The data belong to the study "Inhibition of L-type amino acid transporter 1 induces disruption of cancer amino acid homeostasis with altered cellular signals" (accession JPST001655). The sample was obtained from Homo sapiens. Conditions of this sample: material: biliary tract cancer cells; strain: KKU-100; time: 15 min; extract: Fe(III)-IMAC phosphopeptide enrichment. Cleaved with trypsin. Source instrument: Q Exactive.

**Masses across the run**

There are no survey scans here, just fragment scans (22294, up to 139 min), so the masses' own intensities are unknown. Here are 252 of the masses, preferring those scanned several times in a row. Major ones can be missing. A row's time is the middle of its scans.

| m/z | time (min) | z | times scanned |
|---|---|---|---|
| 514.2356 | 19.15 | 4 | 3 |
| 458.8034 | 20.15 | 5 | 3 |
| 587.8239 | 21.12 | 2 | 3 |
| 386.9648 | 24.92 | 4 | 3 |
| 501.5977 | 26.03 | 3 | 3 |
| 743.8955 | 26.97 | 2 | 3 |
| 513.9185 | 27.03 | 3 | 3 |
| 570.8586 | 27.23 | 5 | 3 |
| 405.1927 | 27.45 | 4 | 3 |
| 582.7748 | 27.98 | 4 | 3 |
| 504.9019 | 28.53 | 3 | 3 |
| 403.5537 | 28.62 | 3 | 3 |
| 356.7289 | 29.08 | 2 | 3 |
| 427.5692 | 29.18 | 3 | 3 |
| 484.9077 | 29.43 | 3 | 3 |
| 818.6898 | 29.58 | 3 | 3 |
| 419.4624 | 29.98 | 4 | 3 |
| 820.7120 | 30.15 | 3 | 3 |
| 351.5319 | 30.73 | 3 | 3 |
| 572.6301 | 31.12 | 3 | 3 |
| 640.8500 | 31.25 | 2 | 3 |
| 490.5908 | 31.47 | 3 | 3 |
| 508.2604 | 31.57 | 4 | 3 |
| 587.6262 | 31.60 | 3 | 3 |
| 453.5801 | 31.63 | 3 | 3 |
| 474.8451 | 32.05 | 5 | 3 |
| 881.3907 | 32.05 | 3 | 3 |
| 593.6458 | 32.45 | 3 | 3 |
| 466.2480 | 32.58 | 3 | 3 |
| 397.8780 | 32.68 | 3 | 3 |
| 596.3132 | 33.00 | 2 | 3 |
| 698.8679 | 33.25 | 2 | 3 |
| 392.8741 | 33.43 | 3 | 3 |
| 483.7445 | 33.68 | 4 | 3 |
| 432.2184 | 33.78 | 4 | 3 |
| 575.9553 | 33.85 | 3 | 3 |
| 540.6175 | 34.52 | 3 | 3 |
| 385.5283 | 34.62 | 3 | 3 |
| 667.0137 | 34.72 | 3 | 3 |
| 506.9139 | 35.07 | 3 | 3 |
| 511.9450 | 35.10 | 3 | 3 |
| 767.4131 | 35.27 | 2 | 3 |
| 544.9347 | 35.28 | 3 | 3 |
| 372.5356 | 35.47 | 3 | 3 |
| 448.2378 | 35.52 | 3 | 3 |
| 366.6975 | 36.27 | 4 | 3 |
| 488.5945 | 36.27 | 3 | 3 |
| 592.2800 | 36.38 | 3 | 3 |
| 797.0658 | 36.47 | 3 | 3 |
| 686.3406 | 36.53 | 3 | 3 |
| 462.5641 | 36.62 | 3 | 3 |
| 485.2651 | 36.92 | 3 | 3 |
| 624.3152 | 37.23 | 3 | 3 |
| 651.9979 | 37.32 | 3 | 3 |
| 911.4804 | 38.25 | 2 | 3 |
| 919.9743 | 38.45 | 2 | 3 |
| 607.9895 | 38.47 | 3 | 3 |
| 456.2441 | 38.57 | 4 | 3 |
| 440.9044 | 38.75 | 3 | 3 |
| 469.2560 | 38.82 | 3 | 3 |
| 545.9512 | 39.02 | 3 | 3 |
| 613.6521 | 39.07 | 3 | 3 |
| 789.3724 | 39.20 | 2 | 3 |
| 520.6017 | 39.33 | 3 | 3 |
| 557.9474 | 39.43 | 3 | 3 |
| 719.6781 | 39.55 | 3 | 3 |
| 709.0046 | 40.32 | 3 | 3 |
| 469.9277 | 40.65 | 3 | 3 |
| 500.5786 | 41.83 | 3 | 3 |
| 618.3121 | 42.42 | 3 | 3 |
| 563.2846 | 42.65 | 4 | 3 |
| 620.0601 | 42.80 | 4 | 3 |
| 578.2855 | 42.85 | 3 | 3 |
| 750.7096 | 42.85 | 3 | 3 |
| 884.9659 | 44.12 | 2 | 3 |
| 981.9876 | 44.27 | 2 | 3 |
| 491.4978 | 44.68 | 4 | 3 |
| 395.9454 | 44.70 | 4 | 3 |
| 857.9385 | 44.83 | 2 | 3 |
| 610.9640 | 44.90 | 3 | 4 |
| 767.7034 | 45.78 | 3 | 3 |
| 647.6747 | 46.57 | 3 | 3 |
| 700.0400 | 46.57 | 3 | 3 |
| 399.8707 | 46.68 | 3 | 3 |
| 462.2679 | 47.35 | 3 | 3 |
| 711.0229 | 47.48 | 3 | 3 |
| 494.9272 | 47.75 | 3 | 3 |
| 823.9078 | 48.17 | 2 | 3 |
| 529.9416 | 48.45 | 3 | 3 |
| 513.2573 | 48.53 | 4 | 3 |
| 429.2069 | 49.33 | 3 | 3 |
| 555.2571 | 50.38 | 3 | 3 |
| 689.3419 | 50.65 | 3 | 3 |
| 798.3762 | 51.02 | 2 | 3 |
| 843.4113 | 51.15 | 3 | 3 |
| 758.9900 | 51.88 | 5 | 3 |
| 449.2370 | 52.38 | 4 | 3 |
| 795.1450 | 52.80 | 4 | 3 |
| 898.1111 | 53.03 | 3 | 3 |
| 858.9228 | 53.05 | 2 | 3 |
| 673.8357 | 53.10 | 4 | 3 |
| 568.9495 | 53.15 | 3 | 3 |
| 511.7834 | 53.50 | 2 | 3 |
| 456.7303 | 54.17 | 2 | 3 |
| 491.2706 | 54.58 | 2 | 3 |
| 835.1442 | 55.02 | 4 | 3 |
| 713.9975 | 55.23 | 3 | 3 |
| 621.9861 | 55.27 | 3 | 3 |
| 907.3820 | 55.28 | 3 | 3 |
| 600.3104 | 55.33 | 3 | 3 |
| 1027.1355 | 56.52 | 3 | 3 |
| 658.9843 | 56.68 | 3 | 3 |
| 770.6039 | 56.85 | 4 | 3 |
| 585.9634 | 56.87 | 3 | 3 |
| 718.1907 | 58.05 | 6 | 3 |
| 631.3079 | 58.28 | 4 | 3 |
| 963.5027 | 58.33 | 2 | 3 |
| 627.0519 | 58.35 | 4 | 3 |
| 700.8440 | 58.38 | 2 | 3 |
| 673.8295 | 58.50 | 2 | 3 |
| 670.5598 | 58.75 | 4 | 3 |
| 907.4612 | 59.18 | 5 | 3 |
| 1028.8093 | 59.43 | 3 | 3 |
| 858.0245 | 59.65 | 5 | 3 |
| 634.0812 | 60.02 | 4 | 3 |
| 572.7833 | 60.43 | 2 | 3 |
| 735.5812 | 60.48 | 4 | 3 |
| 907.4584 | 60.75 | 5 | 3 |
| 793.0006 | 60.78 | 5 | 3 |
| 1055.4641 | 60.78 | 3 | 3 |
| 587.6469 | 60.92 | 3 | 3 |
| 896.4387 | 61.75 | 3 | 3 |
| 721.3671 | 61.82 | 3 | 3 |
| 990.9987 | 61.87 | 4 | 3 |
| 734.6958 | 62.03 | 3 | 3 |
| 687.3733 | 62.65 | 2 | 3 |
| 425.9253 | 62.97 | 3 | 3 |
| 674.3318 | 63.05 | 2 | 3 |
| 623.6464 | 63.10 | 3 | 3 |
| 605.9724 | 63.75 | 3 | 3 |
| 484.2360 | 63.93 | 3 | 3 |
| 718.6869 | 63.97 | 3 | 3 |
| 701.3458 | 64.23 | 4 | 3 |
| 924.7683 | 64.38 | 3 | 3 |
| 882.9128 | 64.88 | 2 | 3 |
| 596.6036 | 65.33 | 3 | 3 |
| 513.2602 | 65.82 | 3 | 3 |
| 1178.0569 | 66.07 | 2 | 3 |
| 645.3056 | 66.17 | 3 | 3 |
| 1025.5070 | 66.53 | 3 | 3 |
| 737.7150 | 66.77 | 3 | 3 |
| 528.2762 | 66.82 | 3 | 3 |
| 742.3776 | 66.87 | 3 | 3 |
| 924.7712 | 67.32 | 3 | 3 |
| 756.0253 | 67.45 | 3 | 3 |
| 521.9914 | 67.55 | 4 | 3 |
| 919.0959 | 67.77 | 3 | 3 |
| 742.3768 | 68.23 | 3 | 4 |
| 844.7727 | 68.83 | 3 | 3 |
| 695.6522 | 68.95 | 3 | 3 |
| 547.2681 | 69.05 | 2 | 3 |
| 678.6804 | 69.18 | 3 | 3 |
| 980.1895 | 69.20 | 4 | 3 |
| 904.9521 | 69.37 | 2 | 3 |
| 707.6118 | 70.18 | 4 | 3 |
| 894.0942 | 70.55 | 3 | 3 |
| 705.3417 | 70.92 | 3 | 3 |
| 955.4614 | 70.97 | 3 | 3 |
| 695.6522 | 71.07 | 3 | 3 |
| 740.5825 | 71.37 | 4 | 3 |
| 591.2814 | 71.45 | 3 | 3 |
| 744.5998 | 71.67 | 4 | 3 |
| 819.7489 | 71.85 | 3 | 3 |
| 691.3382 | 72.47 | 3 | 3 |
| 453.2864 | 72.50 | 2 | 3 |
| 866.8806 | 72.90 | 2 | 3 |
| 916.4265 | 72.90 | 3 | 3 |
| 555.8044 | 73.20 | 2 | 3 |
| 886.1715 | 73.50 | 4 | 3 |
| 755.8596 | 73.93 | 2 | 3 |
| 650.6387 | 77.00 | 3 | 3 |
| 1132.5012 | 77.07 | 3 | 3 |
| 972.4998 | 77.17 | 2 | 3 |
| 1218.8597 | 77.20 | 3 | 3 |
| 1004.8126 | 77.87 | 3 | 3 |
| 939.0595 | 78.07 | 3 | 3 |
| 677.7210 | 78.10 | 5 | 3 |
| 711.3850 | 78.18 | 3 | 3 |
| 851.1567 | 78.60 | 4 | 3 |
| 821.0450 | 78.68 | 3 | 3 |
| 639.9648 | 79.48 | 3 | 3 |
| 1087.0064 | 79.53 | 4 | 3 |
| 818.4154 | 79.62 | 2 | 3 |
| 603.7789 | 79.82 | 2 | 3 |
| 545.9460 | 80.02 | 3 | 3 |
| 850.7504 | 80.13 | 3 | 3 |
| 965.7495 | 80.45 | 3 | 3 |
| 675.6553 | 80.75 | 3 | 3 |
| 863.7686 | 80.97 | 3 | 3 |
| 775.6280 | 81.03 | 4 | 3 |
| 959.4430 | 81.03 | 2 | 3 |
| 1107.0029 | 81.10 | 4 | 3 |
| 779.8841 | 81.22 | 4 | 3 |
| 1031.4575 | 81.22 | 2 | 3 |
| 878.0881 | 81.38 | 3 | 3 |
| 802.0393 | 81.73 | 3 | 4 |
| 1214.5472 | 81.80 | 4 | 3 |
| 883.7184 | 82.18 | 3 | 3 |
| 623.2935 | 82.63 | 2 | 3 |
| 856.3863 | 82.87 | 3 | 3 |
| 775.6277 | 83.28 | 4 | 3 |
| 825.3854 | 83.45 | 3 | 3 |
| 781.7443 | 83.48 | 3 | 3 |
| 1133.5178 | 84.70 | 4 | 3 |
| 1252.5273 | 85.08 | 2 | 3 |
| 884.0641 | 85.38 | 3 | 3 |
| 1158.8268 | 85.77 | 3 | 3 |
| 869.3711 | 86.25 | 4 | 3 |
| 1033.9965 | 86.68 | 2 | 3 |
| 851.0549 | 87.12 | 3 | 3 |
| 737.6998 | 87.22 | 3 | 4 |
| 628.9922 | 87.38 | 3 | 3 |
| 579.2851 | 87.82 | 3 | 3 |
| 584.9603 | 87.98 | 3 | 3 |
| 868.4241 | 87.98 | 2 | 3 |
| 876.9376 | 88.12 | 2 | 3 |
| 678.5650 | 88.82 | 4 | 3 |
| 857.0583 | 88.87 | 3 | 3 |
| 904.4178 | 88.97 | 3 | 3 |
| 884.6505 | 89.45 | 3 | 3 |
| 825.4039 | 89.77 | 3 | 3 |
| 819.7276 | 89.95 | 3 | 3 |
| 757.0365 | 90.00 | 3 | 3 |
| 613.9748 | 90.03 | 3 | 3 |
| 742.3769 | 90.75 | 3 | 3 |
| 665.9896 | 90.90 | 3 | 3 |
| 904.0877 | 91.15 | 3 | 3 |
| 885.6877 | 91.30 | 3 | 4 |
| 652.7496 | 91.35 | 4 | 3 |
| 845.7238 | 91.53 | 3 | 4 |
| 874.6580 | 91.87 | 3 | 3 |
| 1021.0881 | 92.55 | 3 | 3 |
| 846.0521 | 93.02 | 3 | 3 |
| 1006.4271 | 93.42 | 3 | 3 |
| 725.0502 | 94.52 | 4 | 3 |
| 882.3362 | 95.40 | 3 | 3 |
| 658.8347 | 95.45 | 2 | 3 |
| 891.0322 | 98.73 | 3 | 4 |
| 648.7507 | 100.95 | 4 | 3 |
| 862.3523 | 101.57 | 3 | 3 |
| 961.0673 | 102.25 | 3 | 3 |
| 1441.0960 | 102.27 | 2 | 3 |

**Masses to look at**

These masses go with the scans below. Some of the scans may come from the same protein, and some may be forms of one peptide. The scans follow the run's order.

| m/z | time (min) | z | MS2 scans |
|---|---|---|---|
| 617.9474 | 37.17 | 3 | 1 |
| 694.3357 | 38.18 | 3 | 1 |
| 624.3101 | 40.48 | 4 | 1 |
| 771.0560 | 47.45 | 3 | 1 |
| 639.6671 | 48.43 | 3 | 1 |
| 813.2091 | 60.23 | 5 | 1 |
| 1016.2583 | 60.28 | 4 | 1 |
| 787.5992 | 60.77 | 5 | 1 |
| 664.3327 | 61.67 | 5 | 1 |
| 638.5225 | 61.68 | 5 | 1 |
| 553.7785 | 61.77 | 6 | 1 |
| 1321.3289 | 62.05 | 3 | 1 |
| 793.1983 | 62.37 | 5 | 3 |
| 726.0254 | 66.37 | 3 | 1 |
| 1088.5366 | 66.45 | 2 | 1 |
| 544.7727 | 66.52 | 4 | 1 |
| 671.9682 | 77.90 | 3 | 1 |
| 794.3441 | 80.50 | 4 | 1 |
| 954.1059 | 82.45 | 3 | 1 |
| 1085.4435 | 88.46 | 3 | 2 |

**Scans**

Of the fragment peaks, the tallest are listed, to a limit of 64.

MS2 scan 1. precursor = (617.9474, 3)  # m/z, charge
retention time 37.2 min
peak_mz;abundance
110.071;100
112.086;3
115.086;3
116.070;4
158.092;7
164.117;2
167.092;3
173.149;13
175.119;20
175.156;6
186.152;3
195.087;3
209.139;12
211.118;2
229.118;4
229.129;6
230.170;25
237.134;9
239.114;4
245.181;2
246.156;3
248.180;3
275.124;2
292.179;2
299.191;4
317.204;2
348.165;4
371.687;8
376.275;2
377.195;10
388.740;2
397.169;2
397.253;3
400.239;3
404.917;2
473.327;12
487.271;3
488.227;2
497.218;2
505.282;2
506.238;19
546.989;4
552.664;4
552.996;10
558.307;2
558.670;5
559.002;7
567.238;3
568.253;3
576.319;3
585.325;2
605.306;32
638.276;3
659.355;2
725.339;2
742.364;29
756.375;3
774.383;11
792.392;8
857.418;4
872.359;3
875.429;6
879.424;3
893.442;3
Best candidate: [TMT6plex]-S[Phospho]TSATDTHHVEMAR
Conf.: toss-up, 40%
Other candidates: [TMT6plex]-STSAT[Phospho]DTHHVEMAR (long shot, 30%); [TMT6plex]-ST[Phospho]SATDTHHVEMAR (long shot, 15%); [TMT6plex]-STSATDT[Phospho]HHVEMAR (long shot, 5%)
Positional isomers that this scan does not fully resolve.
Source protein: Branched-chain alpha-ketoacid dehydrogenase kinase (BCKDK, O14874)
Matched peaks, taking the likeliest candidate:
110.071 → imm. H
605.306 → y5+
742.364 → y6+
230.170 → whole tag
175.119 → y1+
506.238 → y4+
209.139 → int. HV-CO
774.383 → b6-H3PO4+
377.195 → y3+
237.134 → int. HV
371.687 → y6++
158.092 → y1-NH3+
875.429 → b7-H3PO4+
229.129 → y2-NH3+
239.114 → int. TH
229.118 → int. VE
879.424 → y7+
112.086 → imm. R-NH3
872.359 → b6+
246.156 → y2+
567.238 → b3-H2O+
400.239 → b2-H3PO4+
487.271 → b3-H3PO4+
638.276 → b4-H2O+
725.339 → y6-NH3+
488.227 → y4-H2O+
275.124 → int. HH
558.307 → b4-H3PO4+
211.118 → int. TH-CO
397.169 → b1+
497.218 → int. HVEM
659.355 → b5-H3PO4+

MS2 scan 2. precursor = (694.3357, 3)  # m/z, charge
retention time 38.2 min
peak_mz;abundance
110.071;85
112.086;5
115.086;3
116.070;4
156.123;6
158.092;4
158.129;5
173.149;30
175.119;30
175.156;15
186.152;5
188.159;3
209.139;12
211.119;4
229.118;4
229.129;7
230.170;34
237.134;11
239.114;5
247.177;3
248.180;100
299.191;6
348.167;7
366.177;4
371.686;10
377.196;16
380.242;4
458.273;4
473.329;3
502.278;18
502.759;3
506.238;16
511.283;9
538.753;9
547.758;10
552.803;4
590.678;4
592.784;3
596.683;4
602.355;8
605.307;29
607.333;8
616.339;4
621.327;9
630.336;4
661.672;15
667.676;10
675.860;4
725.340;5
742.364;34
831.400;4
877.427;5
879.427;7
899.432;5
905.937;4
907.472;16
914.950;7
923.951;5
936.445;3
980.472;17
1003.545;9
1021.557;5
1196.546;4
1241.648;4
Best candidate: [TMT6plex]-ARS[Phospho]TSATDTHHVEMAR as its M+2 isotope
Conf.: long shot, 35%
Other candidates: [TMT6plex]-ARSTS[Phospho]ATDTHHVEMAR as its M+2 isotope (long shot, 35%); [TMT6plex]-ARST[Phospho]SATDTHHVEMAR as its M+2 isotope (long shot, 25%)
Positional isomers that this scan does not fully resolve.
Source protein: Branched-chain alpha-ketoacid dehydrogenase kinase (BCKDK, O14874)
Matched peaks, taking the likeliest candidate:
110.071 → imm. H
230.170 → whole tag
742.364 → y6+
175.119 → y1+
605.307 → y5+
980.472 → y8+
506.238 → y4+
377.196 → y3+
371.686 → y6++
229.129 → y2-NH3+
879.427 → y7+
348.167 → int. HVE-H2O
112.086 → imm. R-NH3
725.340 → y6-NH3+
158.092 → y1-NH3+
1196.546 → y10+
366.177 → int. HVE

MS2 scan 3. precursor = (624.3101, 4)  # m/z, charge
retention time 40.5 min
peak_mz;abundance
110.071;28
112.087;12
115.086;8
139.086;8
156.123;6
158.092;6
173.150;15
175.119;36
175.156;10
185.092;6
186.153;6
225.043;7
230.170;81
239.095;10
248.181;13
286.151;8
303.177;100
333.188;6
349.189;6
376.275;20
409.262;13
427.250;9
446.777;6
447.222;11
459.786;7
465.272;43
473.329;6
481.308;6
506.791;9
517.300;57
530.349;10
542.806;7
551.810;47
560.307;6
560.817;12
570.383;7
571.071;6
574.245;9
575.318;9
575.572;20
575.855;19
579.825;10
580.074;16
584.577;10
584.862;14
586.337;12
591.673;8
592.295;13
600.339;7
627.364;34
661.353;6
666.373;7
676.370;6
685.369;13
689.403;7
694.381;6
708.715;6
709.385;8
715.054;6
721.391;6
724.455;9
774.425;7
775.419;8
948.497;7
Best candidate: [TMT6plex]-TK[TMT6plex]ETDS[Phospho]PST[Phospho]PGK[TMT6plex]DQR
Conf.: very likely, 90%
Source protein: Retinoic acid-induced protein 1 (RAI1, Q7Z5J4)
Matched peaks:
303.177 → y2+
230.170 → whole tag
517.300 → b5++
551.810 → b6-H3PO4++
465.272 → y6++
175.119 → y1+
627.364 → int. PGK[TMT6plex]D
409.262 → b3++
112.087 → imm. R-NH3
506.791 → y7-H3PO4++
286.151 → y2-NH3+
600.339 → b7-H3PO4++
459.786 → b4++
158.092 → y1-NH3+

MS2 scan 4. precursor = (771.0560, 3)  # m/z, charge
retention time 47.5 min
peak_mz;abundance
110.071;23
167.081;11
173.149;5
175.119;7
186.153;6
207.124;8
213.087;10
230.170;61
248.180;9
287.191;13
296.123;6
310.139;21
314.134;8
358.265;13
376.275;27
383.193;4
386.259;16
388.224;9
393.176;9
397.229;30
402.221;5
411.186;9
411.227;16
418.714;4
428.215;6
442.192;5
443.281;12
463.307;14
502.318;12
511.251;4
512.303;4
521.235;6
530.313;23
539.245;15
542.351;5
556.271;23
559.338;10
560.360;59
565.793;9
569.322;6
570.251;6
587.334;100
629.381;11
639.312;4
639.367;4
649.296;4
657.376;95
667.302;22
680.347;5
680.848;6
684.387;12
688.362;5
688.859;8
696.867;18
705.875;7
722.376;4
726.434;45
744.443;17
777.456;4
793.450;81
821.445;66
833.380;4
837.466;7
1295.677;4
Best candidate: [TMT6plex]-GVGSGPHPPDTQQPS[Phospho]PSK[TMT6plex]
Conf.: near certain, 98%
Source protein: Tensin-3 (TNS3, Q68CZ2)
Matched peaks:
587.334 → b5+
793.450 → a7+
821.445 → b7+
230.170 → whole tag
560.360 → y3+
726.434 → y5-H3PO4+
376.275 → y1+
530.313 → b4+
110.071 → imm. H
667.302 → int. PPDTQQ
310.139 → int. PPD
696.867 → y11-H3PO4++
411.227 → b7++
386.259 → b2+
539.245 → int. PPDTQ
463.307 → y2+
287.191 → b1+
358.265 → a2+
443.281 → b3+
684.387 → b6+
502.318 → a4+
629.381 → y4-H3PO4+
213.087 → int. PD
559.338 → a5+
411.186 → int. PPDT
565.793 → b10++
314.134 → int. PDT
569.322 → b5-H2O+
570.251 → int. PDTQQ
296.123 → int. PDT-H2O
680.848 → b12++ 13C
442.192 → int. PDTQ
542.351 → y3-H2O+
680.347 → b12++
402.221 → b7-H2O++
512.303 → b4-H2O+
1295.677 → y10-H3PO4+

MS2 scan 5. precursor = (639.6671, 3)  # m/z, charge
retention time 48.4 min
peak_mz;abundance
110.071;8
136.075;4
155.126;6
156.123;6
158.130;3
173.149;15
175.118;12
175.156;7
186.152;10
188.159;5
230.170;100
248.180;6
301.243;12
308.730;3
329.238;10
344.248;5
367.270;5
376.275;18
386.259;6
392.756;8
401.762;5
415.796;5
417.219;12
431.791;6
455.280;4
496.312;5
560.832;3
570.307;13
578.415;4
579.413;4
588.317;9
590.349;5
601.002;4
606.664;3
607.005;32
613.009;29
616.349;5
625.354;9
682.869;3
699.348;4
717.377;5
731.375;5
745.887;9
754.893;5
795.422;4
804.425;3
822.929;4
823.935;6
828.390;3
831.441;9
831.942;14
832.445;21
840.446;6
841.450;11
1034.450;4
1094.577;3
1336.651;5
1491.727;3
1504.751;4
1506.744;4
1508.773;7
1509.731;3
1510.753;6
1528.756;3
Best candidate: [TMT6plex]-VGS[Phospho]DEEEEK[TMT6plex]K[TMT6plex]
Conf.: near certain, 99%
Source protein: Heat shock protein HSP 90-alpha (HSP90AA1, P07900) (or a close relative)
Matched peaks:
230.170 → whole tag
607.005 → parent-H3PO4+++
376.275 → y1+
570.307 → b4-H3PO4+
301.243 → a1+
329.238 → b1+
745.887 → y9-H3PO4++
625.354 → y6++
431.791 → y3++
386.259 → b2+
616.349 → y6-H2O++
367.270 → y2++
717.377 → y8-H3PO4++
496.312 → y4++
455.280 → b3-H3PO4+
699.348 → b5-H3PO4+
682.869 → y7++
828.390 → b6-H3PO4+
560.832 → y5++

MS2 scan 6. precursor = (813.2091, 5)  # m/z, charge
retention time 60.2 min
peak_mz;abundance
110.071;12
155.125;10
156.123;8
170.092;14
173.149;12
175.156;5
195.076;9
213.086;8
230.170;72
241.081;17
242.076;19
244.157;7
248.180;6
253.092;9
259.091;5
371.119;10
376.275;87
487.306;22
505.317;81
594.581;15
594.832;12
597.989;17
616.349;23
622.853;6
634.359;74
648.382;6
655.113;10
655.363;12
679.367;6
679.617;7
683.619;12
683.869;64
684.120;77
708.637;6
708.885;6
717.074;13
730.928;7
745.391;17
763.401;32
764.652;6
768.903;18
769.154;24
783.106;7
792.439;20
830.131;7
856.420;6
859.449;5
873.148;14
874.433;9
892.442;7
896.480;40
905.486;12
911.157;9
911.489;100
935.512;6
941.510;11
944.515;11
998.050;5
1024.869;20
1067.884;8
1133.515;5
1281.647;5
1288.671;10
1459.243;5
Best candidate: [TMT6plex]-EK[TMT6plex]EEK[TMT6plex]ESEDK[TMT6plex]PEIEDVGS[Phospho]DEEEEK[TMT6plex]
Conf.: near certain, 98%
Source protein: Heat shock protein HSP 90-alpha (HSP90AA1, P07900)
Matched peaks:
911.489 → b15+++
376.275 → y1+
505.317 → y2+
634.359 → y3+
230.170 → whole tag
896.480 → b9++
763.401 → y4+
616.349 → y3-H2O+
487.306 → y2-H2O+
792.439 → b12+++
597.989 → b9+++
241.081 → int. EE-H2O
745.391 → y4-H2O+
873.148 → b14+++
717.074 → b10+++
944.515 → b16+++
874.433 → y5-H2O+
892.442 → y5+
244.157 → y2-H2O++
730.928 → b6++
830.131 → b13+++
259.091 → int. EE
1133.515 → y8-H3PO4+

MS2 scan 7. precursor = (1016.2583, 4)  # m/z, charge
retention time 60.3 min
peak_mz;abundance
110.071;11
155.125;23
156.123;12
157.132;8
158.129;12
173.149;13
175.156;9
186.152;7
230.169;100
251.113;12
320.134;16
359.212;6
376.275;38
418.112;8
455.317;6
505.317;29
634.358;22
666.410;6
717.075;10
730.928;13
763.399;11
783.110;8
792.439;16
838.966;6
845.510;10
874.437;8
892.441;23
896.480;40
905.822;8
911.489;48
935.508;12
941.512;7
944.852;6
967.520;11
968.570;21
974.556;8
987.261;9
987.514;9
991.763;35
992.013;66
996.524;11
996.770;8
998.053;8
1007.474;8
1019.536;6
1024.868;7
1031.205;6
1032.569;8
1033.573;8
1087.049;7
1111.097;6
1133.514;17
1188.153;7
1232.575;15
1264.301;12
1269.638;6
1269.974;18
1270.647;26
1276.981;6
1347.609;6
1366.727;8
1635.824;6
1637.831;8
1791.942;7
Same neutral mass as scan 6, in a different charge state and at about the same time. Recurring here: scan 6's b10+++, b12+++, b15+++, y1+, y2+, y3+, y4+ and y5+.
Best candidate: [TMT6plex]-EK[TMT6plex]EEK[TMT6plex]ESEDK[TMT6plex]PEIEDVGS[Phospho]DEEEEK[TMT6plex]
Conf.: near certain, 99%
Source protein: Heat shock protein HSP 90-alpha (HSP90AA1, P07900)
Matched peaks:
230.169 → whole tag
992.013 → parent-H3PO4++++ 13C
911.489 → b15+++
896.480 → b9++
376.275 → y1+
991.763 → parent-H3PO4++++
505.317 → y2+
892.441 → y5+
634.358 → y3+
1133.514 → y8-H3PO4+
792.439 → b12+++
1232.575 → y9-H3PO4+
730.928 → b6++
763.399 → y4+
717.075 → b10+++
845.510 → b3+
974.556 → b4+
1007.474 → y6+
874.437 → y5-H2O+
1366.727 → b15++
1188.153 → b12++
1087.049 → y15-H3PO4++
1791.942 → b9+
666.410 → b5++
838.966 → b8++
359.212 → b1+
1347.609 → y10-H3PO4+
455.317 → int. K[TMT6plex]P

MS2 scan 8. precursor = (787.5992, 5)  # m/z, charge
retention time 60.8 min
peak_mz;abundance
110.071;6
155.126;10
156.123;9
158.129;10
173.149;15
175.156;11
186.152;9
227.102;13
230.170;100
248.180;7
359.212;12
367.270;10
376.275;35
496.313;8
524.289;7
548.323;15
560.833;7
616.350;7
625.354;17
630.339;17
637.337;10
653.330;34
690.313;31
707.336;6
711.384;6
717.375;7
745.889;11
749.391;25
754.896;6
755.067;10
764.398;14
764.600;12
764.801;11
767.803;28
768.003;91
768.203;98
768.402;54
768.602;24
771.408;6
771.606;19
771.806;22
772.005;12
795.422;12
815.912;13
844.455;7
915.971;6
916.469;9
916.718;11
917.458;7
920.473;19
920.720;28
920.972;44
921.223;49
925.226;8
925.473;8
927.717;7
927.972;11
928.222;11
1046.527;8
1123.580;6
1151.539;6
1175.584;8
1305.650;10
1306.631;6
Best candidate: [TMT6plex]-EEK[TMT6plex]ESEDK[TMT6plex]PEIEDVGS[Phospho]DEEEEK[TMT6plex]K[TMT6plex] as its M+1 isotope
Conf.: near certain, 99%
Source protein: Heat shock protein HSP 90-alpha (HSP90AA1, P07900)
Matched peaks:
230.170 → whole tag
768.203 → parent-H3PO4^5 13C2
768.003 → parent-H3PO4^5 13C
768.402 → parent-H3PO4^5 13C3
376.275 → y1+
653.330 → b7++
767.803 → parent-H3PO4^5
749.391 → b13+++
625.354 → y6++
630.339 → b10+++
795.422 → y10-H3PO4++
359.212 → b1+
745.889 → y9-H3PO4++
367.270 → y2++
1305.650 → b7+
496.313 → y4++
917.458 → y12-H3PO4++
616.350 → y6-H2O++
717.375 → y8-H3PO4++
560.833 → y5++
1123.580 → b13++

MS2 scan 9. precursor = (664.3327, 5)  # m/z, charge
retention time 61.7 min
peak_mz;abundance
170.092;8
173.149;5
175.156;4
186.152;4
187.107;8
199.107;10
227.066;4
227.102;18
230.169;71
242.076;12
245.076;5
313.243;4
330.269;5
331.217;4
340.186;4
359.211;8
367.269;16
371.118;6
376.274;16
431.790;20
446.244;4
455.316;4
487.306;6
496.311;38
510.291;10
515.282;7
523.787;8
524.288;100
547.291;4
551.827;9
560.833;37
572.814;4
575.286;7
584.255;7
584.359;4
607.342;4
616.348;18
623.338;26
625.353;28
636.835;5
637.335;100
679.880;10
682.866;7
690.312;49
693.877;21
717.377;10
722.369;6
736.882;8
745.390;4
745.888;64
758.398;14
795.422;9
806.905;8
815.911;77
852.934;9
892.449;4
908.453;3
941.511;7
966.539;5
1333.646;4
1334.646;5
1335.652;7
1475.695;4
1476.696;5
Against scan 5, the neutral mass is about 1400.65 Da heavier. Shared peaks include that scan's y1+, y2++, y3++, y4++, y5++, y6++ and y7++.
Best candidate: [TMT6plex]-ESEDK[TMT6plex]PEIEDVGS[Phospho]DEEEEK[TMT6plex]K[TMT6plex]
Conf.: near certain, 99%
Source protein: Heat shock protein HSP 90-alpha (HSP90AA1, P07900)
Matched peaks:
637.335 → b7++
524.288 → b5++
815.911 → b10++
230.169 → whole tag
745.888 → y9-H3PO4++
690.312 → b4+
496.311 → y4++
560.833 → y5++
625.353 → y6++
693.877 → b8++
431.790 → y3++
227.102 → int. PE
616.348 → y6-H2O++
376.274 → y1+
367.269 → y2++
758.398 → b9++
199.107 → int. PE-CO
717.377 → y8-H3PO4++
795.422 → y10-H3PO4++
852.934 → y11-H3PO4++
551.827 → y5-H2O++
359.211 → b1+
806.905 → b10-H2O++
575.286 → b3+
515.282 → b5-H2O++
682.866 → y7++
584.255 → int. PEIED
487.306 → y4-H2O++
245.076 → int. ED
455.316 → int. K[TMT6plex]P
572.814 → b6++
584.359 → int. K[TMT6plex]PE
446.244 → b2+
745.390 → int. EEEK[TMT6plex]
227.066 → int. ED-H2O
340.186 → int. PEI
547.291 → a3+

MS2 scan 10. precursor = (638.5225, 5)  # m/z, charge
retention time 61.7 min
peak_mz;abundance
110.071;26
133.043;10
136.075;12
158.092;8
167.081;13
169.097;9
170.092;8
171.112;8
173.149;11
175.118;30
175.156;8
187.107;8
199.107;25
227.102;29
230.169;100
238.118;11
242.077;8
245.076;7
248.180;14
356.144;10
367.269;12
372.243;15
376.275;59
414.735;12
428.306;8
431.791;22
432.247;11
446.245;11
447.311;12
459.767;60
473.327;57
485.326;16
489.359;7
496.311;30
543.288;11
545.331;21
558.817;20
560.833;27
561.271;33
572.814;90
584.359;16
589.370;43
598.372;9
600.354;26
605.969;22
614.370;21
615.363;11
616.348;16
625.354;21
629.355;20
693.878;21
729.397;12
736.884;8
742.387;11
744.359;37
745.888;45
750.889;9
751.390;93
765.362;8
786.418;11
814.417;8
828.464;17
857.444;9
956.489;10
Against scan 9, this peptide measures about 129.05 Da lighter. The peaks in common include that scan's y1+, y2++, y3++, y4++, y5++ and y6++. Moved by the same mass, divided by the ion's charge: that scan's b3+ to 446.245 (b2+ here), b4+ to 561.271 (b3+ here), b5++ to 459.767 (b4++ here), b7++ to 572.814 (b6++ here), b8++ to 629.355 (b7++ here).
Best candidate: [TMT6plex]-SEDK[TMT6plex]PEIEDVGS[Phospho]DEEEEK[TMT6plex]K[TMT6plex]
Conf.: near certain, 99%
Source protein: Heat shock protein HSP 90-alpha (HSP90AA1, P07900)
Matched peaks:
230.169 → whole tag
751.390 → b9++
572.814 → b6++
459.767 → b4++
376.275 → y1+
745.888 → y9-H3PO4++
561.271 → b3+
496.311 → y4++
227.102 → int. PE
560.833 → y5++
199.107 → int. PE-CO
431.791 → y3++
625.354 → y6++
693.878 → b8++
629.355 → b7++
584.359 → int. K[TMT6plex]PE
616.348 → y6-H2O++
367.269 → y2++
446.245 → b2+
742.387 → b9-H2O++
245.076 → int. ED

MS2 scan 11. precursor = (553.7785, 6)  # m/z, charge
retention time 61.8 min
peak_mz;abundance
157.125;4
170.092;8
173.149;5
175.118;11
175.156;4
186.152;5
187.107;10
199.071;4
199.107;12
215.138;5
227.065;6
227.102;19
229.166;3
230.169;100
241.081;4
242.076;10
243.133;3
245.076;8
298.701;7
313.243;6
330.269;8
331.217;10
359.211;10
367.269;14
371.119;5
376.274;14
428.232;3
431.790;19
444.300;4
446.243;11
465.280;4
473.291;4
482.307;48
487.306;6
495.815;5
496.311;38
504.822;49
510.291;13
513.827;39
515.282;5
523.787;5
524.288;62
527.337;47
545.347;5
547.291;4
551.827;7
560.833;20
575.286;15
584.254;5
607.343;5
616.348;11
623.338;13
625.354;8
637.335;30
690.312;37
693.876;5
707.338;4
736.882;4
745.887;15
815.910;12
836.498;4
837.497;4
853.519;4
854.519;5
Same neutral mass as scan 9, in a different charge state and at about the same time. Recurring here: scan 9's b8++, b10++, y1+, y2++, y3++, y4++, y5++ and y6++.
Best candidate: [TMT6plex]-ESEDK[TMT6plex]PEIEDVGS[Phospho]DEEEEK[TMT6plex]K[TMT6plex]
Conf.: near certain, 99%
Source protein: Heat shock protein HSP 90-alpha (HSP90AA1, P07900)
Matched peaks:
230.169 → whole tag
524.288 → b5++
496.311 → y4++
690.312 → b4+
637.335 → b7++
560.833 → y5++
431.790 → y3++
227.102 → int. PE
745.887 → y9-H3PO4++
575.286 → b3+
376.274 → y1+
367.269 → y2++
199.107 → int. PE-CO
815.910 → b10++
616.348 → y6-H2O++
446.243 → b2+
359.211 → b1+
625.354 → y6++
245.076 → int. ED
551.827 → y5-H2O++
487.306 → y4-H2O++
227.065 → int. ED-H2O
215.138 → int. EI-CO
693.876 → b8++
515.282 → b5-H2O++
584.254 → int. PEIED
547.291 → a3+
473.291 → int. DK[TMT6plex]
243.133 → int. EI
428.232 → b2-H2O+

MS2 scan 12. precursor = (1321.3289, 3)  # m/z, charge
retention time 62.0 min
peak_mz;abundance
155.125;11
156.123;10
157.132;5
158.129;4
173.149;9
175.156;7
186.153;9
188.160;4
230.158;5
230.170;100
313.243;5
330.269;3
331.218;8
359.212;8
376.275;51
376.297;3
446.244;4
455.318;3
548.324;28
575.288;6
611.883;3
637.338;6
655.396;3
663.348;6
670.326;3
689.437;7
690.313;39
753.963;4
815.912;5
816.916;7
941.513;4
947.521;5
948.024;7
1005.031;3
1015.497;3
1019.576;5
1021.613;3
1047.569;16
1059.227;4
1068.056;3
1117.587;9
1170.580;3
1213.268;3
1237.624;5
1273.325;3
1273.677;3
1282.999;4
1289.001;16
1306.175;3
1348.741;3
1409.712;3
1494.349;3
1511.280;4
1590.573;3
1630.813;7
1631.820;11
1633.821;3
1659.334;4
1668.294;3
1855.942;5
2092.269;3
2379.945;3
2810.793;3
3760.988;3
Compared with scan 11, the neutral mass is about 644.34 Da heavier. Shared peaks include scan 11's b1+, b2+, b3+, b4+, b7++, b10++ and y1+. Shifted by that mass, divided by the ion's charge: scan 11's y2++ to 689.437 (y6++ here), y3++ to 753.963 (y7++ here), y6++ to 947.521 (y10++ here).
Best candidate: [TMT6plex]-ESEDK[TMT6plex]PEIEDVGS[Phospho]DEEEEK[TMT6plex]K[TMT6plex]DGDK[TMT6plex]
Conf.: near certain, 99%
Source protein: Heat shock protein HSP 90-alpha (HSP90AA1, P07900)
Matched peaks:
230.170 → whole tag
376.275 → y1+
690.313 → b4+
548.324 → y3+
1047.569 → b5+
1631.820 → b10+ 13C
1117.587 → y14-H3PO4++
359.212 → b1+
331.218 → a1+
1630.813 → b10+
689.437 → y6++
948.024 → y10++ 13C
637.338 → b7++
663.348 → y4+
575.288 → b3+
815.912 → b10++
1019.576 → a5+
947.521 → y10++
1855.942 → b13-H3PO4+
446.244 → b2+
753.963 → y7++
1273.677 → b7+
1068.056 → y13-H3PO4++
1005.031 → y11++
455.318 → int. K[TMT6plex]P

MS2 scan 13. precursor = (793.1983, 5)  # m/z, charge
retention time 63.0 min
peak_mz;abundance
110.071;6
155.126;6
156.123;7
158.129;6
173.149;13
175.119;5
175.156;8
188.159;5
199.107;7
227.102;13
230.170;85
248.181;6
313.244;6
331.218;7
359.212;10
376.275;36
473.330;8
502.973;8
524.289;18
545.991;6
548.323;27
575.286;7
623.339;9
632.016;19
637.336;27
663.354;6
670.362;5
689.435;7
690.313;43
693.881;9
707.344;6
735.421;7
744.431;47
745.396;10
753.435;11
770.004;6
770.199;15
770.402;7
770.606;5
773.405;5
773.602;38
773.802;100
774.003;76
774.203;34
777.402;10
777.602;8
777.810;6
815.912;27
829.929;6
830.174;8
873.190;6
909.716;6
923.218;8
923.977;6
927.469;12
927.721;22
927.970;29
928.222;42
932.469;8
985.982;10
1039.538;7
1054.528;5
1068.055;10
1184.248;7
The same neutral mass as scan 12, at another charge. The peaks in common include that scan's b3+, b4+, b7++, b10++, y1+, y3+, y4+ and y6++.
Best candidate: [TMT6plex]-ESEDK[TMT6plex]PEIEDVGS[Phospho]DEEEEK[TMT6plex]K[TMT6plex]DGDK[TMT6plex]
Conf.: near certain, 99%
Source protein: Heat shock protein HSP 90-alpha (HSP90AA1, P07900)
Matched peaks:
773.802 → parent-H3PO4^5 13C
230.170 → whole tag
774.003 → parent-H3PO4^5 13C2
690.313 → b4+
773.602 → parent-H3PO4^5
376.275 → y1+
774.203 → parent-H3PO4^5 13C3
548.323 → y3+
637.336 → b7++
815.912 → b10++
632.016 → y10+++
524.289 → b5++
359.212 → b1+
1068.055 → y13-H3PO4++
745.396 → int. EEEK[TMT6plex]
985.982 → b14-H3PO4++
693.881 → b8++
502.973 → y7+++
575.286 → b3+
689.435 → y6++
1039.538 → y12-H3PO4++
331.218 → a1+
663.354 → y4+
545.991 → y8+++
670.362 → y11+++

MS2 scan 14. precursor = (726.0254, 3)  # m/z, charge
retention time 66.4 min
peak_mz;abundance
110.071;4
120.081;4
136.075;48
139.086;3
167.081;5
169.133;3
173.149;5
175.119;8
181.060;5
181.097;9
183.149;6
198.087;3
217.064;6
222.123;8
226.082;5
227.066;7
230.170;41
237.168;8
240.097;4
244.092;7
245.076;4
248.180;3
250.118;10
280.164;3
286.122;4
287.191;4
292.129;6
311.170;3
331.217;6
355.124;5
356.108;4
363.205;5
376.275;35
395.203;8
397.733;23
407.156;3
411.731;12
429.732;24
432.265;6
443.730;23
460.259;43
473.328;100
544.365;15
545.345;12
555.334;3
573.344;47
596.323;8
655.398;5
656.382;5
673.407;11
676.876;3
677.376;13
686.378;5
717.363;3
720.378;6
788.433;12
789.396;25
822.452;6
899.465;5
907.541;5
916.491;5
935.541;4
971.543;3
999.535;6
Best candidate: [TMT6plex]-TEIM[Oxidation]S[Phospho]PLYQDEAPK[TMT6plex]
Conf.: near certain, 99%
Source protein: pre-rRNA 2'-O-ribose RNA methyltransferase FTSJ3 (FTSJ3, Q8IY81)
Matched peaks:
473.328 → y2+
136.075 → imm. Y
573.344 → b3+
460.259 → b2+
230.170 → whole tag
376.275 → y1+
789.396 → b5-H3PO4+
544.365 → y3+
545.345 → a3+
788.433 → y5+
673.407 → y4+
237.168 → y2++
227.066 → int. DE-H2O
244.092 → int. QD
432.265 → a2+
331.217 → b1+
720.378 → b4+
292.129 → int. YQ
999.535 → b7-H3PO4+
899.465 → y6-NH3+
655.398 → y4-H2O+
916.491 → y6+
656.382 → y4-NH3+
245.076 → int. DE
407.156 → int. YQD
555.334 → b3-H2O+

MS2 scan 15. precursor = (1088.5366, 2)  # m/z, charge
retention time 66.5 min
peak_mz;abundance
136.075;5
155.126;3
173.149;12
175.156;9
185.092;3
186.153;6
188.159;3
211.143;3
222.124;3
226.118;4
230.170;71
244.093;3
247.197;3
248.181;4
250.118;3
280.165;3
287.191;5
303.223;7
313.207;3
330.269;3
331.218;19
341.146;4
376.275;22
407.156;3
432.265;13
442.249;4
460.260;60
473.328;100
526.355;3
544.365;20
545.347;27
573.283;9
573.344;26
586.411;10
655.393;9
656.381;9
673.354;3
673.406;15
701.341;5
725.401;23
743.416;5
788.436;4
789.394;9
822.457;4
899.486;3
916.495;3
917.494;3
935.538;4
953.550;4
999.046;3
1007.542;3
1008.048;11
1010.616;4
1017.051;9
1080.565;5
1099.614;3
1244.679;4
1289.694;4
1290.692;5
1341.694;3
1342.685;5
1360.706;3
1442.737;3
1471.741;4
The same neutral mass as scan 14, in a different charge state and at about the same time. Shared peaks include scan 14's b2+, b3+, y1+, y2+, y3+, y4+, y5+ and y6+.
Best candidate: [TMT6plex]-TEIM[Oxidation]S[Phospho]PLYQDEAPK[TMT6plex]
Conf.: near certain, 99%
Source protein: pre-rRNA 2'-O-ribose RNA methyltransferase FTSJ3 (FTSJ3, Q8IY81)
Matched peaks:
473.328 → y2+
230.170 → whole tag
460.260 → b2+
545.347 → a3+
573.344 → b3+
376.275 → y1+
544.365 → y3+
331.218 → b1+
673.406 → y4+
432.265 → a2+
656.381 → y4-NH3+
789.394 → b5-H3PO4+
655.393 → y4-H2O+
303.223 → a1+
136.075 → imm. Y
1290.692 → y9+ 13C
1289.694 → y9+
442.249 → b2-H2O+
788.436 → y5+
917.494 → y6+ 13C
916.495 → y6+
526.355 → y3-H2O+
244.093 → int. QD
211.143 → int. PL
407.156 → int. YQD

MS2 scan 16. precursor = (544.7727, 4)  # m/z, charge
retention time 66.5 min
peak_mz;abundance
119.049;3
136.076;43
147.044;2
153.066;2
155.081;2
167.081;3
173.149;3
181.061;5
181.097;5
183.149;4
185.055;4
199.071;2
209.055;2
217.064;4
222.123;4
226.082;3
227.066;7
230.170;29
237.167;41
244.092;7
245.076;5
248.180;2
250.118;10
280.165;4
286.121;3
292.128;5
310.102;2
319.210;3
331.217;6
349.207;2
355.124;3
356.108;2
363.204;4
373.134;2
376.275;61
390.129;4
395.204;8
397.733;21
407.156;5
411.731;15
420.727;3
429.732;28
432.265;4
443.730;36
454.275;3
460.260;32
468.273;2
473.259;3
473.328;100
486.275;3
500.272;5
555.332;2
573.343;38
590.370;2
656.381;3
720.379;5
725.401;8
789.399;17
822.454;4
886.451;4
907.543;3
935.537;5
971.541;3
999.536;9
The same neutral mass as scan 15, in a different charge state and at about the same time. Recurring here: scan 15's b1+, b2+, b3+, y1+ and y2+.
Best candidate: [TMT6plex]-TEIM[Oxidation]S[Phospho]PLYQDEAPK[TMT6plex]
Conf.: near certain, 99%
Source protein: pre-rRNA 2'-O-ribose RNA methyltransferase FTSJ3 (FTSJ3, Q8IY81)
Matched peaks:
473.328 → y2+
376.275 → y1+
136.076 → imm. Y
237.167 → y2++
573.343 → b3+
460.260 → b2+
230.170 → whole tag
789.399 → b5-H3PO4+
999.536 → b7-H3PO4+
227.066 → int. DE-H2O
244.092 → int. QD
331.217 → b1+
407.156 → int. YQD
720.379 → b4+
245.076 → int. DE
292.128 → int. YQ
432.265 → a2+
886.451 → b6-H3PO4+
656.381 → y4-NH3+
355.124 → int. QDE-H2O
555.332 → b3-H2O+
373.134 → int. QDE

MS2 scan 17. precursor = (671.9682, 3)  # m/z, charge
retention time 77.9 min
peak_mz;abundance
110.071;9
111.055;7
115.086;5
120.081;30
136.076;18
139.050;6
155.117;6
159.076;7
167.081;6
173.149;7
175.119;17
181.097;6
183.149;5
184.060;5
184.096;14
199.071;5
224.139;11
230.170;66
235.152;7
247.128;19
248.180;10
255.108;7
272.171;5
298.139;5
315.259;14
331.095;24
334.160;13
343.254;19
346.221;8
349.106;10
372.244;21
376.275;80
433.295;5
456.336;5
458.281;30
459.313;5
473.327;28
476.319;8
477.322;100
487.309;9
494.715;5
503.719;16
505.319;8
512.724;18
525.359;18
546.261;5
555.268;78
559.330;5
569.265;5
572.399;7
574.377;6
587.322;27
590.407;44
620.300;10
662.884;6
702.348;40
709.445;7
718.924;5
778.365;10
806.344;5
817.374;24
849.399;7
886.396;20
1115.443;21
Best candidate: [TMT6plex]-LDEDDS[Phospho]C[Carbamidomethyl]S[Phospho]LLTK[TMT6plex]
Conf.: near certain, 99%
Source protein: Claspin (CLSPN, Q9HAW4)
Matched peaks:
477.322 → y2+
376.275 → y1+
230.170 → whole tag
590.407 → y3+
702.348 → b4+
458.281 → b2+
587.322 → b3+
817.374 → b5+
886.396 → b6-H3PO4+
343.254 → b1+
315.259 → a1+
572.399 → y3-H2O+
559.330 → a3+
459.313 → y2-H2O+

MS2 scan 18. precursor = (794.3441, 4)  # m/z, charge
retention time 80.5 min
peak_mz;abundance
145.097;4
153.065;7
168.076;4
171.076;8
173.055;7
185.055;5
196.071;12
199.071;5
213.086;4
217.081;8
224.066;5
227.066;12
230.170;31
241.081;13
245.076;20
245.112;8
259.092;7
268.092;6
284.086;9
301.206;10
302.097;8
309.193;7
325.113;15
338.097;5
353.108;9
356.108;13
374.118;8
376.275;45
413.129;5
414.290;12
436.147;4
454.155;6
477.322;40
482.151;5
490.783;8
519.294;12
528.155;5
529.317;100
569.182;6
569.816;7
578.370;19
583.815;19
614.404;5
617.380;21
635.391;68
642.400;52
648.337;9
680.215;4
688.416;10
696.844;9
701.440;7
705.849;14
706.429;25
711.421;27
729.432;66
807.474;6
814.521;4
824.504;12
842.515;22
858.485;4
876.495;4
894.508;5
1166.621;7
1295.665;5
Best candidate: [TMT6plex]-ALDISLS[Phospho]S[Phospho]GEEDEGDEEDSTAGTTK[TMT6plex]
Conf.: likely, 80%
Other candidates: [TMT6plex]-ALDISLSS[Phospho]GEEDEGDEEDS[Phospho]TAGTTK[TMT6plex] (long shot, 10%); [TMT6plex]-ALDISLS[Phospho]SGEEDEGDEEDS[Phospho]TAGTTK[TMT6plex] (long shot, 5%)
Positional isomers that this scan does not fully resolve.
Source protein: pre-rRNA 2'-O-ribose RNA methyltransferase FTSJ3 (FTSJ3, Q8IY81)
Matched peaks, taking the likeliest candidate:
529.317 → b3+
635.391 → y4+
729.432 → b5+
642.400 → b4+
376.275 → y1+
477.322 → y2+
230.170 → whole tag
711.421 → b5-H2O+
706.429 → y5+
842.515 → b6+
617.380 → y4-H2O+
245.076 → int. ED
578.370 → y3+
241.081 → int. EE-H2O
356.108 → int. EED-H2O
824.504 → b6-H2O+
227.066 → int. ED-H2O
414.290 → b2+
301.206 → b1+
688.416 → y5-H2O+
284.086 → int. DEG-H2O
302.097 → int. DEG
374.118 → int. EED
217.081 → int. ED-CO
259.092 → int. EE
309.193 → y4-H2O++
701.440 → a5+
173.055 → int. GD
807.474 → y6+
614.404 → a4+
894.508 → y7+
814.521 → a6+
876.495 → y7-H2O+

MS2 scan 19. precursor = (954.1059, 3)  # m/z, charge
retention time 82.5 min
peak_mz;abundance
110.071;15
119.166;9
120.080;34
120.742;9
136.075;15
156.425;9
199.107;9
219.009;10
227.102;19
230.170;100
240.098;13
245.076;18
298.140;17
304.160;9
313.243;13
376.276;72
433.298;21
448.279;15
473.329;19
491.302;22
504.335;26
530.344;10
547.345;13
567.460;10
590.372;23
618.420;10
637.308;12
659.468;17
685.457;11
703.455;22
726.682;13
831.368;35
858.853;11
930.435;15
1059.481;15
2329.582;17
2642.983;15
Best candidate: [TMT6plex]-NQEDDVEQPFNDS[Phospho]GC[Carbamidomethyl]LLVDK[TMT6plex]
Conf.: very likely, 90%
Source protein: Claspin (CLSPN, Q9HAW4)
Matched peaks:
230.170 → whole tag
376.276 → y1+
831.368 → b5+
120.080 → imm. F
590.372 → y3+
703.455 → y4+
491.302 → y2+
1059.481 → b7+
930.435 → b6+

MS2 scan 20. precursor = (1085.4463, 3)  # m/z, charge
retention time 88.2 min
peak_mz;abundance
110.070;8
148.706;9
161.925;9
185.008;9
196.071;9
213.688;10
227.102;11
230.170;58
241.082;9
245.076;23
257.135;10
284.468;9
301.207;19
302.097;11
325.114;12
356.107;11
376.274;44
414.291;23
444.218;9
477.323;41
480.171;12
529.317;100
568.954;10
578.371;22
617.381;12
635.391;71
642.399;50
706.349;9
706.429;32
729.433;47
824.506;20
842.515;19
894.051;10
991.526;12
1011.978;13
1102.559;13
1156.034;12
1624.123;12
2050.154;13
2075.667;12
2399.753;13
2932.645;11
Best candidate: [TMT6plex]-ALDISLS[Phospho]S[Phospho]GEEDEGDEEDS[Phospho]TAGTTK[TMT6plex]
Conf.: likely, 70%
Other candidates: [TMT6plex]-ALDISLS[Phospho]S[Phospho]GEEDEGDEEDST[Phospho]AGTTK[TMT6plex] (long shot, 20%)
Positional isomers that this scan does not fully resolve.
Source protein: pre-rRNA 2'-O-ribose RNA methyltransferase FTSJ3 (FTSJ3, Q8IY81)
Matched peaks, taking the likeliest candidate:
529.317 → b3+
635.391 → y4+
230.170 → whole tag
642.399 → b4+
729.433 → b5+
376.274 → y1+
477.323 → y2+
706.429 → y5+
414.291 → b2+
245.076 → int. ED
578.371 → y3+
824.506 → b6-H2O+
301.207 → b1+
842.515 → b6+
991.526 → y8-H3PO4+
617.381 → y4-H2O+
302.097 → int. DEG

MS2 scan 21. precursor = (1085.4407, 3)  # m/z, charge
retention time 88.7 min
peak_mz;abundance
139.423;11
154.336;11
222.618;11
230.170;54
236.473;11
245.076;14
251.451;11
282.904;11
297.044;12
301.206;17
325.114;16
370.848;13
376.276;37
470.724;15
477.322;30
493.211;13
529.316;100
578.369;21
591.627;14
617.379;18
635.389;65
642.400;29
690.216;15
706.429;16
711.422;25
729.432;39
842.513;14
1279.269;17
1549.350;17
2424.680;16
Best candidate: [TMT6plex]-ALDISLS[Phospho]S[Phospho]GEEDEGDEEDS[Phospho]TAGTTK[TMT6plex]
Conf.: toss-up, 45%
Other candidates: [TMT6plex]-ALDISLS[Phospho]S[Phospho]GEEDEGDEEDST[Phospho]AGTTK[TMT6plex] (long shot, 15%); [TMT6plex]-ALDISLSS[Phospho]GEEDEGDEEDS[Phospho]T[Phospho]AGTTK[TMT6plex] (long shot, 10%); [TMT6plex]-ALDISLS[Phospho]SGEEDEGDEEDS[Phospho]T[Phospho]AGTTK[TMT6plex] (long shot, 10%)
Positional isomers that this scan does not fully resolve.
Source protein: pre-rRNA 2'-O-ribose RNA methyltransferase FTSJ3 (FTSJ3, Q8IY81), if the peptide is right
Matched peaks, taking the likeliest candidate:
529.316 → b3+
635.389 → y4+
230.170 → whole tag
729.432 → b5+
376.276 → y1+
477.322 → y2+
642.400 → b4+
711.422 → b5-H2O+
578.369 → y3+
617.379 → y4-H2O+
301.206 → b1+
706.429 → y5+
842.513 → b6+
245.076 → int. ED

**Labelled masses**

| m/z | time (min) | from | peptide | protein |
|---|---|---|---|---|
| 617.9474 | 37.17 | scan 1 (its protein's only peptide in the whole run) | [TMT6plex]-S[Phospho]TSATDTHHVEMAR (site uncertain) | BCKDK (rests on one peptide) |
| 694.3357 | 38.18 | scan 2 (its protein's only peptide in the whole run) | [TMT6plex]-ARS[Phospho]TSATDTHHVEMAR as its M+2 isotope (site uncertain) | BCKDK (rests on one peptide) |
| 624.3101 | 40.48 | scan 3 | [TMT6plex]-TK[TMT6plex]ETDS[Phospho]PST[Phospho]PGK[TMT6plex]DQR | RAI1 |
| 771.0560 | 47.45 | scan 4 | [TMT6plex]-GVGSGPHPPDTQQPS[Phospho]PSK[TMT6plex] | TNS3 |
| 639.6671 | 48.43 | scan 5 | [TMT6plex]-VGS[Phospho]DEEEEK[TMT6plex]K[TMT6plex] | HSP90AA1 (or a close relative) |
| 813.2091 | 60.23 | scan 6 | [TMT6plex]-EK[TMT6plex]EEK[TMT6plex]ESEDK[TMT6plex]PEIEDVGS[Phospho]DEEEEK[TMT6plex] | HSP90AA1 |
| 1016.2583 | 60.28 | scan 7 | [TMT6plex]-EK[TMT6plex]EEK[TMT6plex]ESEDK[TMT6plex]PEIEDVGS[Phospho]DEEEEK[TMT6plex] | HSP90AA1 |
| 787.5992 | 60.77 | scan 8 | [TMT6plex]-EEK[TMT6plex]ESEDK[TMT6plex]PEIEDVGS[Phospho]DEEEEK[TMT6plex]K[TMT6plex] as its M+1 isotope | HSP90AA1 |
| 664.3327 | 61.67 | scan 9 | [TMT6plex]-ESEDK[TMT6plex]PEIEDVGS[Phospho]DEEEEK[TMT6plex]K[TMT6plex] | HSP90AA1 |
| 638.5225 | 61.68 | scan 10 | [TMT6plex]-SEDK[TMT6plex]PEIEDVGS[Phospho]DEEEEK[TMT6plex]K[TMT6plex] | HSP90AA1 |
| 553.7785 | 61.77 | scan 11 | [TMT6plex]-ESEDK[TMT6plex]PEIEDVGS[Phospho]DEEEEK[TMT6plex]K[TMT6plex] | HSP90AA1 |
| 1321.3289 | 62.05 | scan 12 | [TMT6plex]-ESEDK[TMT6plex]PEIEDVGS[Phospho]DEEEEK[TMT6plex]K[TMT6plex]DGDK[TMT6plex] | HSP90AA1 |
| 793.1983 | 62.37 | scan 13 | [TMT6plex]-ESEDK[TMT6plex]PEIEDVGS[Phospho]DEEEEK[TMT6plex]K[TMT6plex]DGDK[TMT6plex] | HSP90AA1 |
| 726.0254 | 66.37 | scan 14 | [TMT6plex]-TEIM[Oxidation]S[Phospho]PLYQDEAPK[TMT6plex] | FTSJ3 |
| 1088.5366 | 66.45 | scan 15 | [TMT6plex]-TEIM[Oxidation]S[Phospho]PLYQDEAPK[TMT6plex] | FTSJ3 |
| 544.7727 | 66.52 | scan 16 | [TMT6plex]-TEIM[Oxidation]S[Phospho]PLYQDEAPK[TMT6plex] | FTSJ3 |
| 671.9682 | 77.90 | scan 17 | [TMT6plex]-LDEDDS[Phospho]C[Carbamidomethyl]S[Phospho]LLTK[TMT6plex] | CLSPN |
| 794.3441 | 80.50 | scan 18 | [TMT6plex]-ALDISLS[Phospho]S[Phospho]GEEDEGDEEDSTAGTTK[TMT6plex] (site uncertain) | FTSJ3 |
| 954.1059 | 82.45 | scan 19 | [TMT6plex]-NQEDDVEQPFNDS[Phospho]GC[Carbamidomethyl]LLVDK[TMT6plex] | CLSPN |
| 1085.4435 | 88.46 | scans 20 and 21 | [TMT6plex]-ALDISLS[Phospho]S[Phospho]GEEDEGDEEDS[Phospho]TAGTTK[TMT6plex] (site uncertain) | FTSJ3 |

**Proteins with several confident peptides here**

- Scans 1 and 2: 2 peptides of Branched-chain alpha-ketoacid dehydrogenase kinase (BCKDK, O14874). These scans cover residues 29-44 of its 412 residues.
- Scans 5, 6, 7, 8, 9, 10, 11, 12 and 13: 6 peptides of Heat shock protein HSP 90-alpha (HSP90AA1, P07900). These scans cover residues 246-274 of its 732 residues. 1 of the peptides could also come from a close relative.
- Scans 14, 15, 16, 18 and 20: 2 peptides of pre-rRNA 2'-O-ribose RNA methyltransferase FTSJ3 (FTSJ3, Q8IY81). These scans cover residues 329-353 and 580-593 of its 847 residues. Scan 21 may belong here too.
- Scans 17 and 19: 2 peptides of Claspin (CLSPN, Q9HAW4). These scans cover residues 193-212 and 757-768 of its 1339 residues.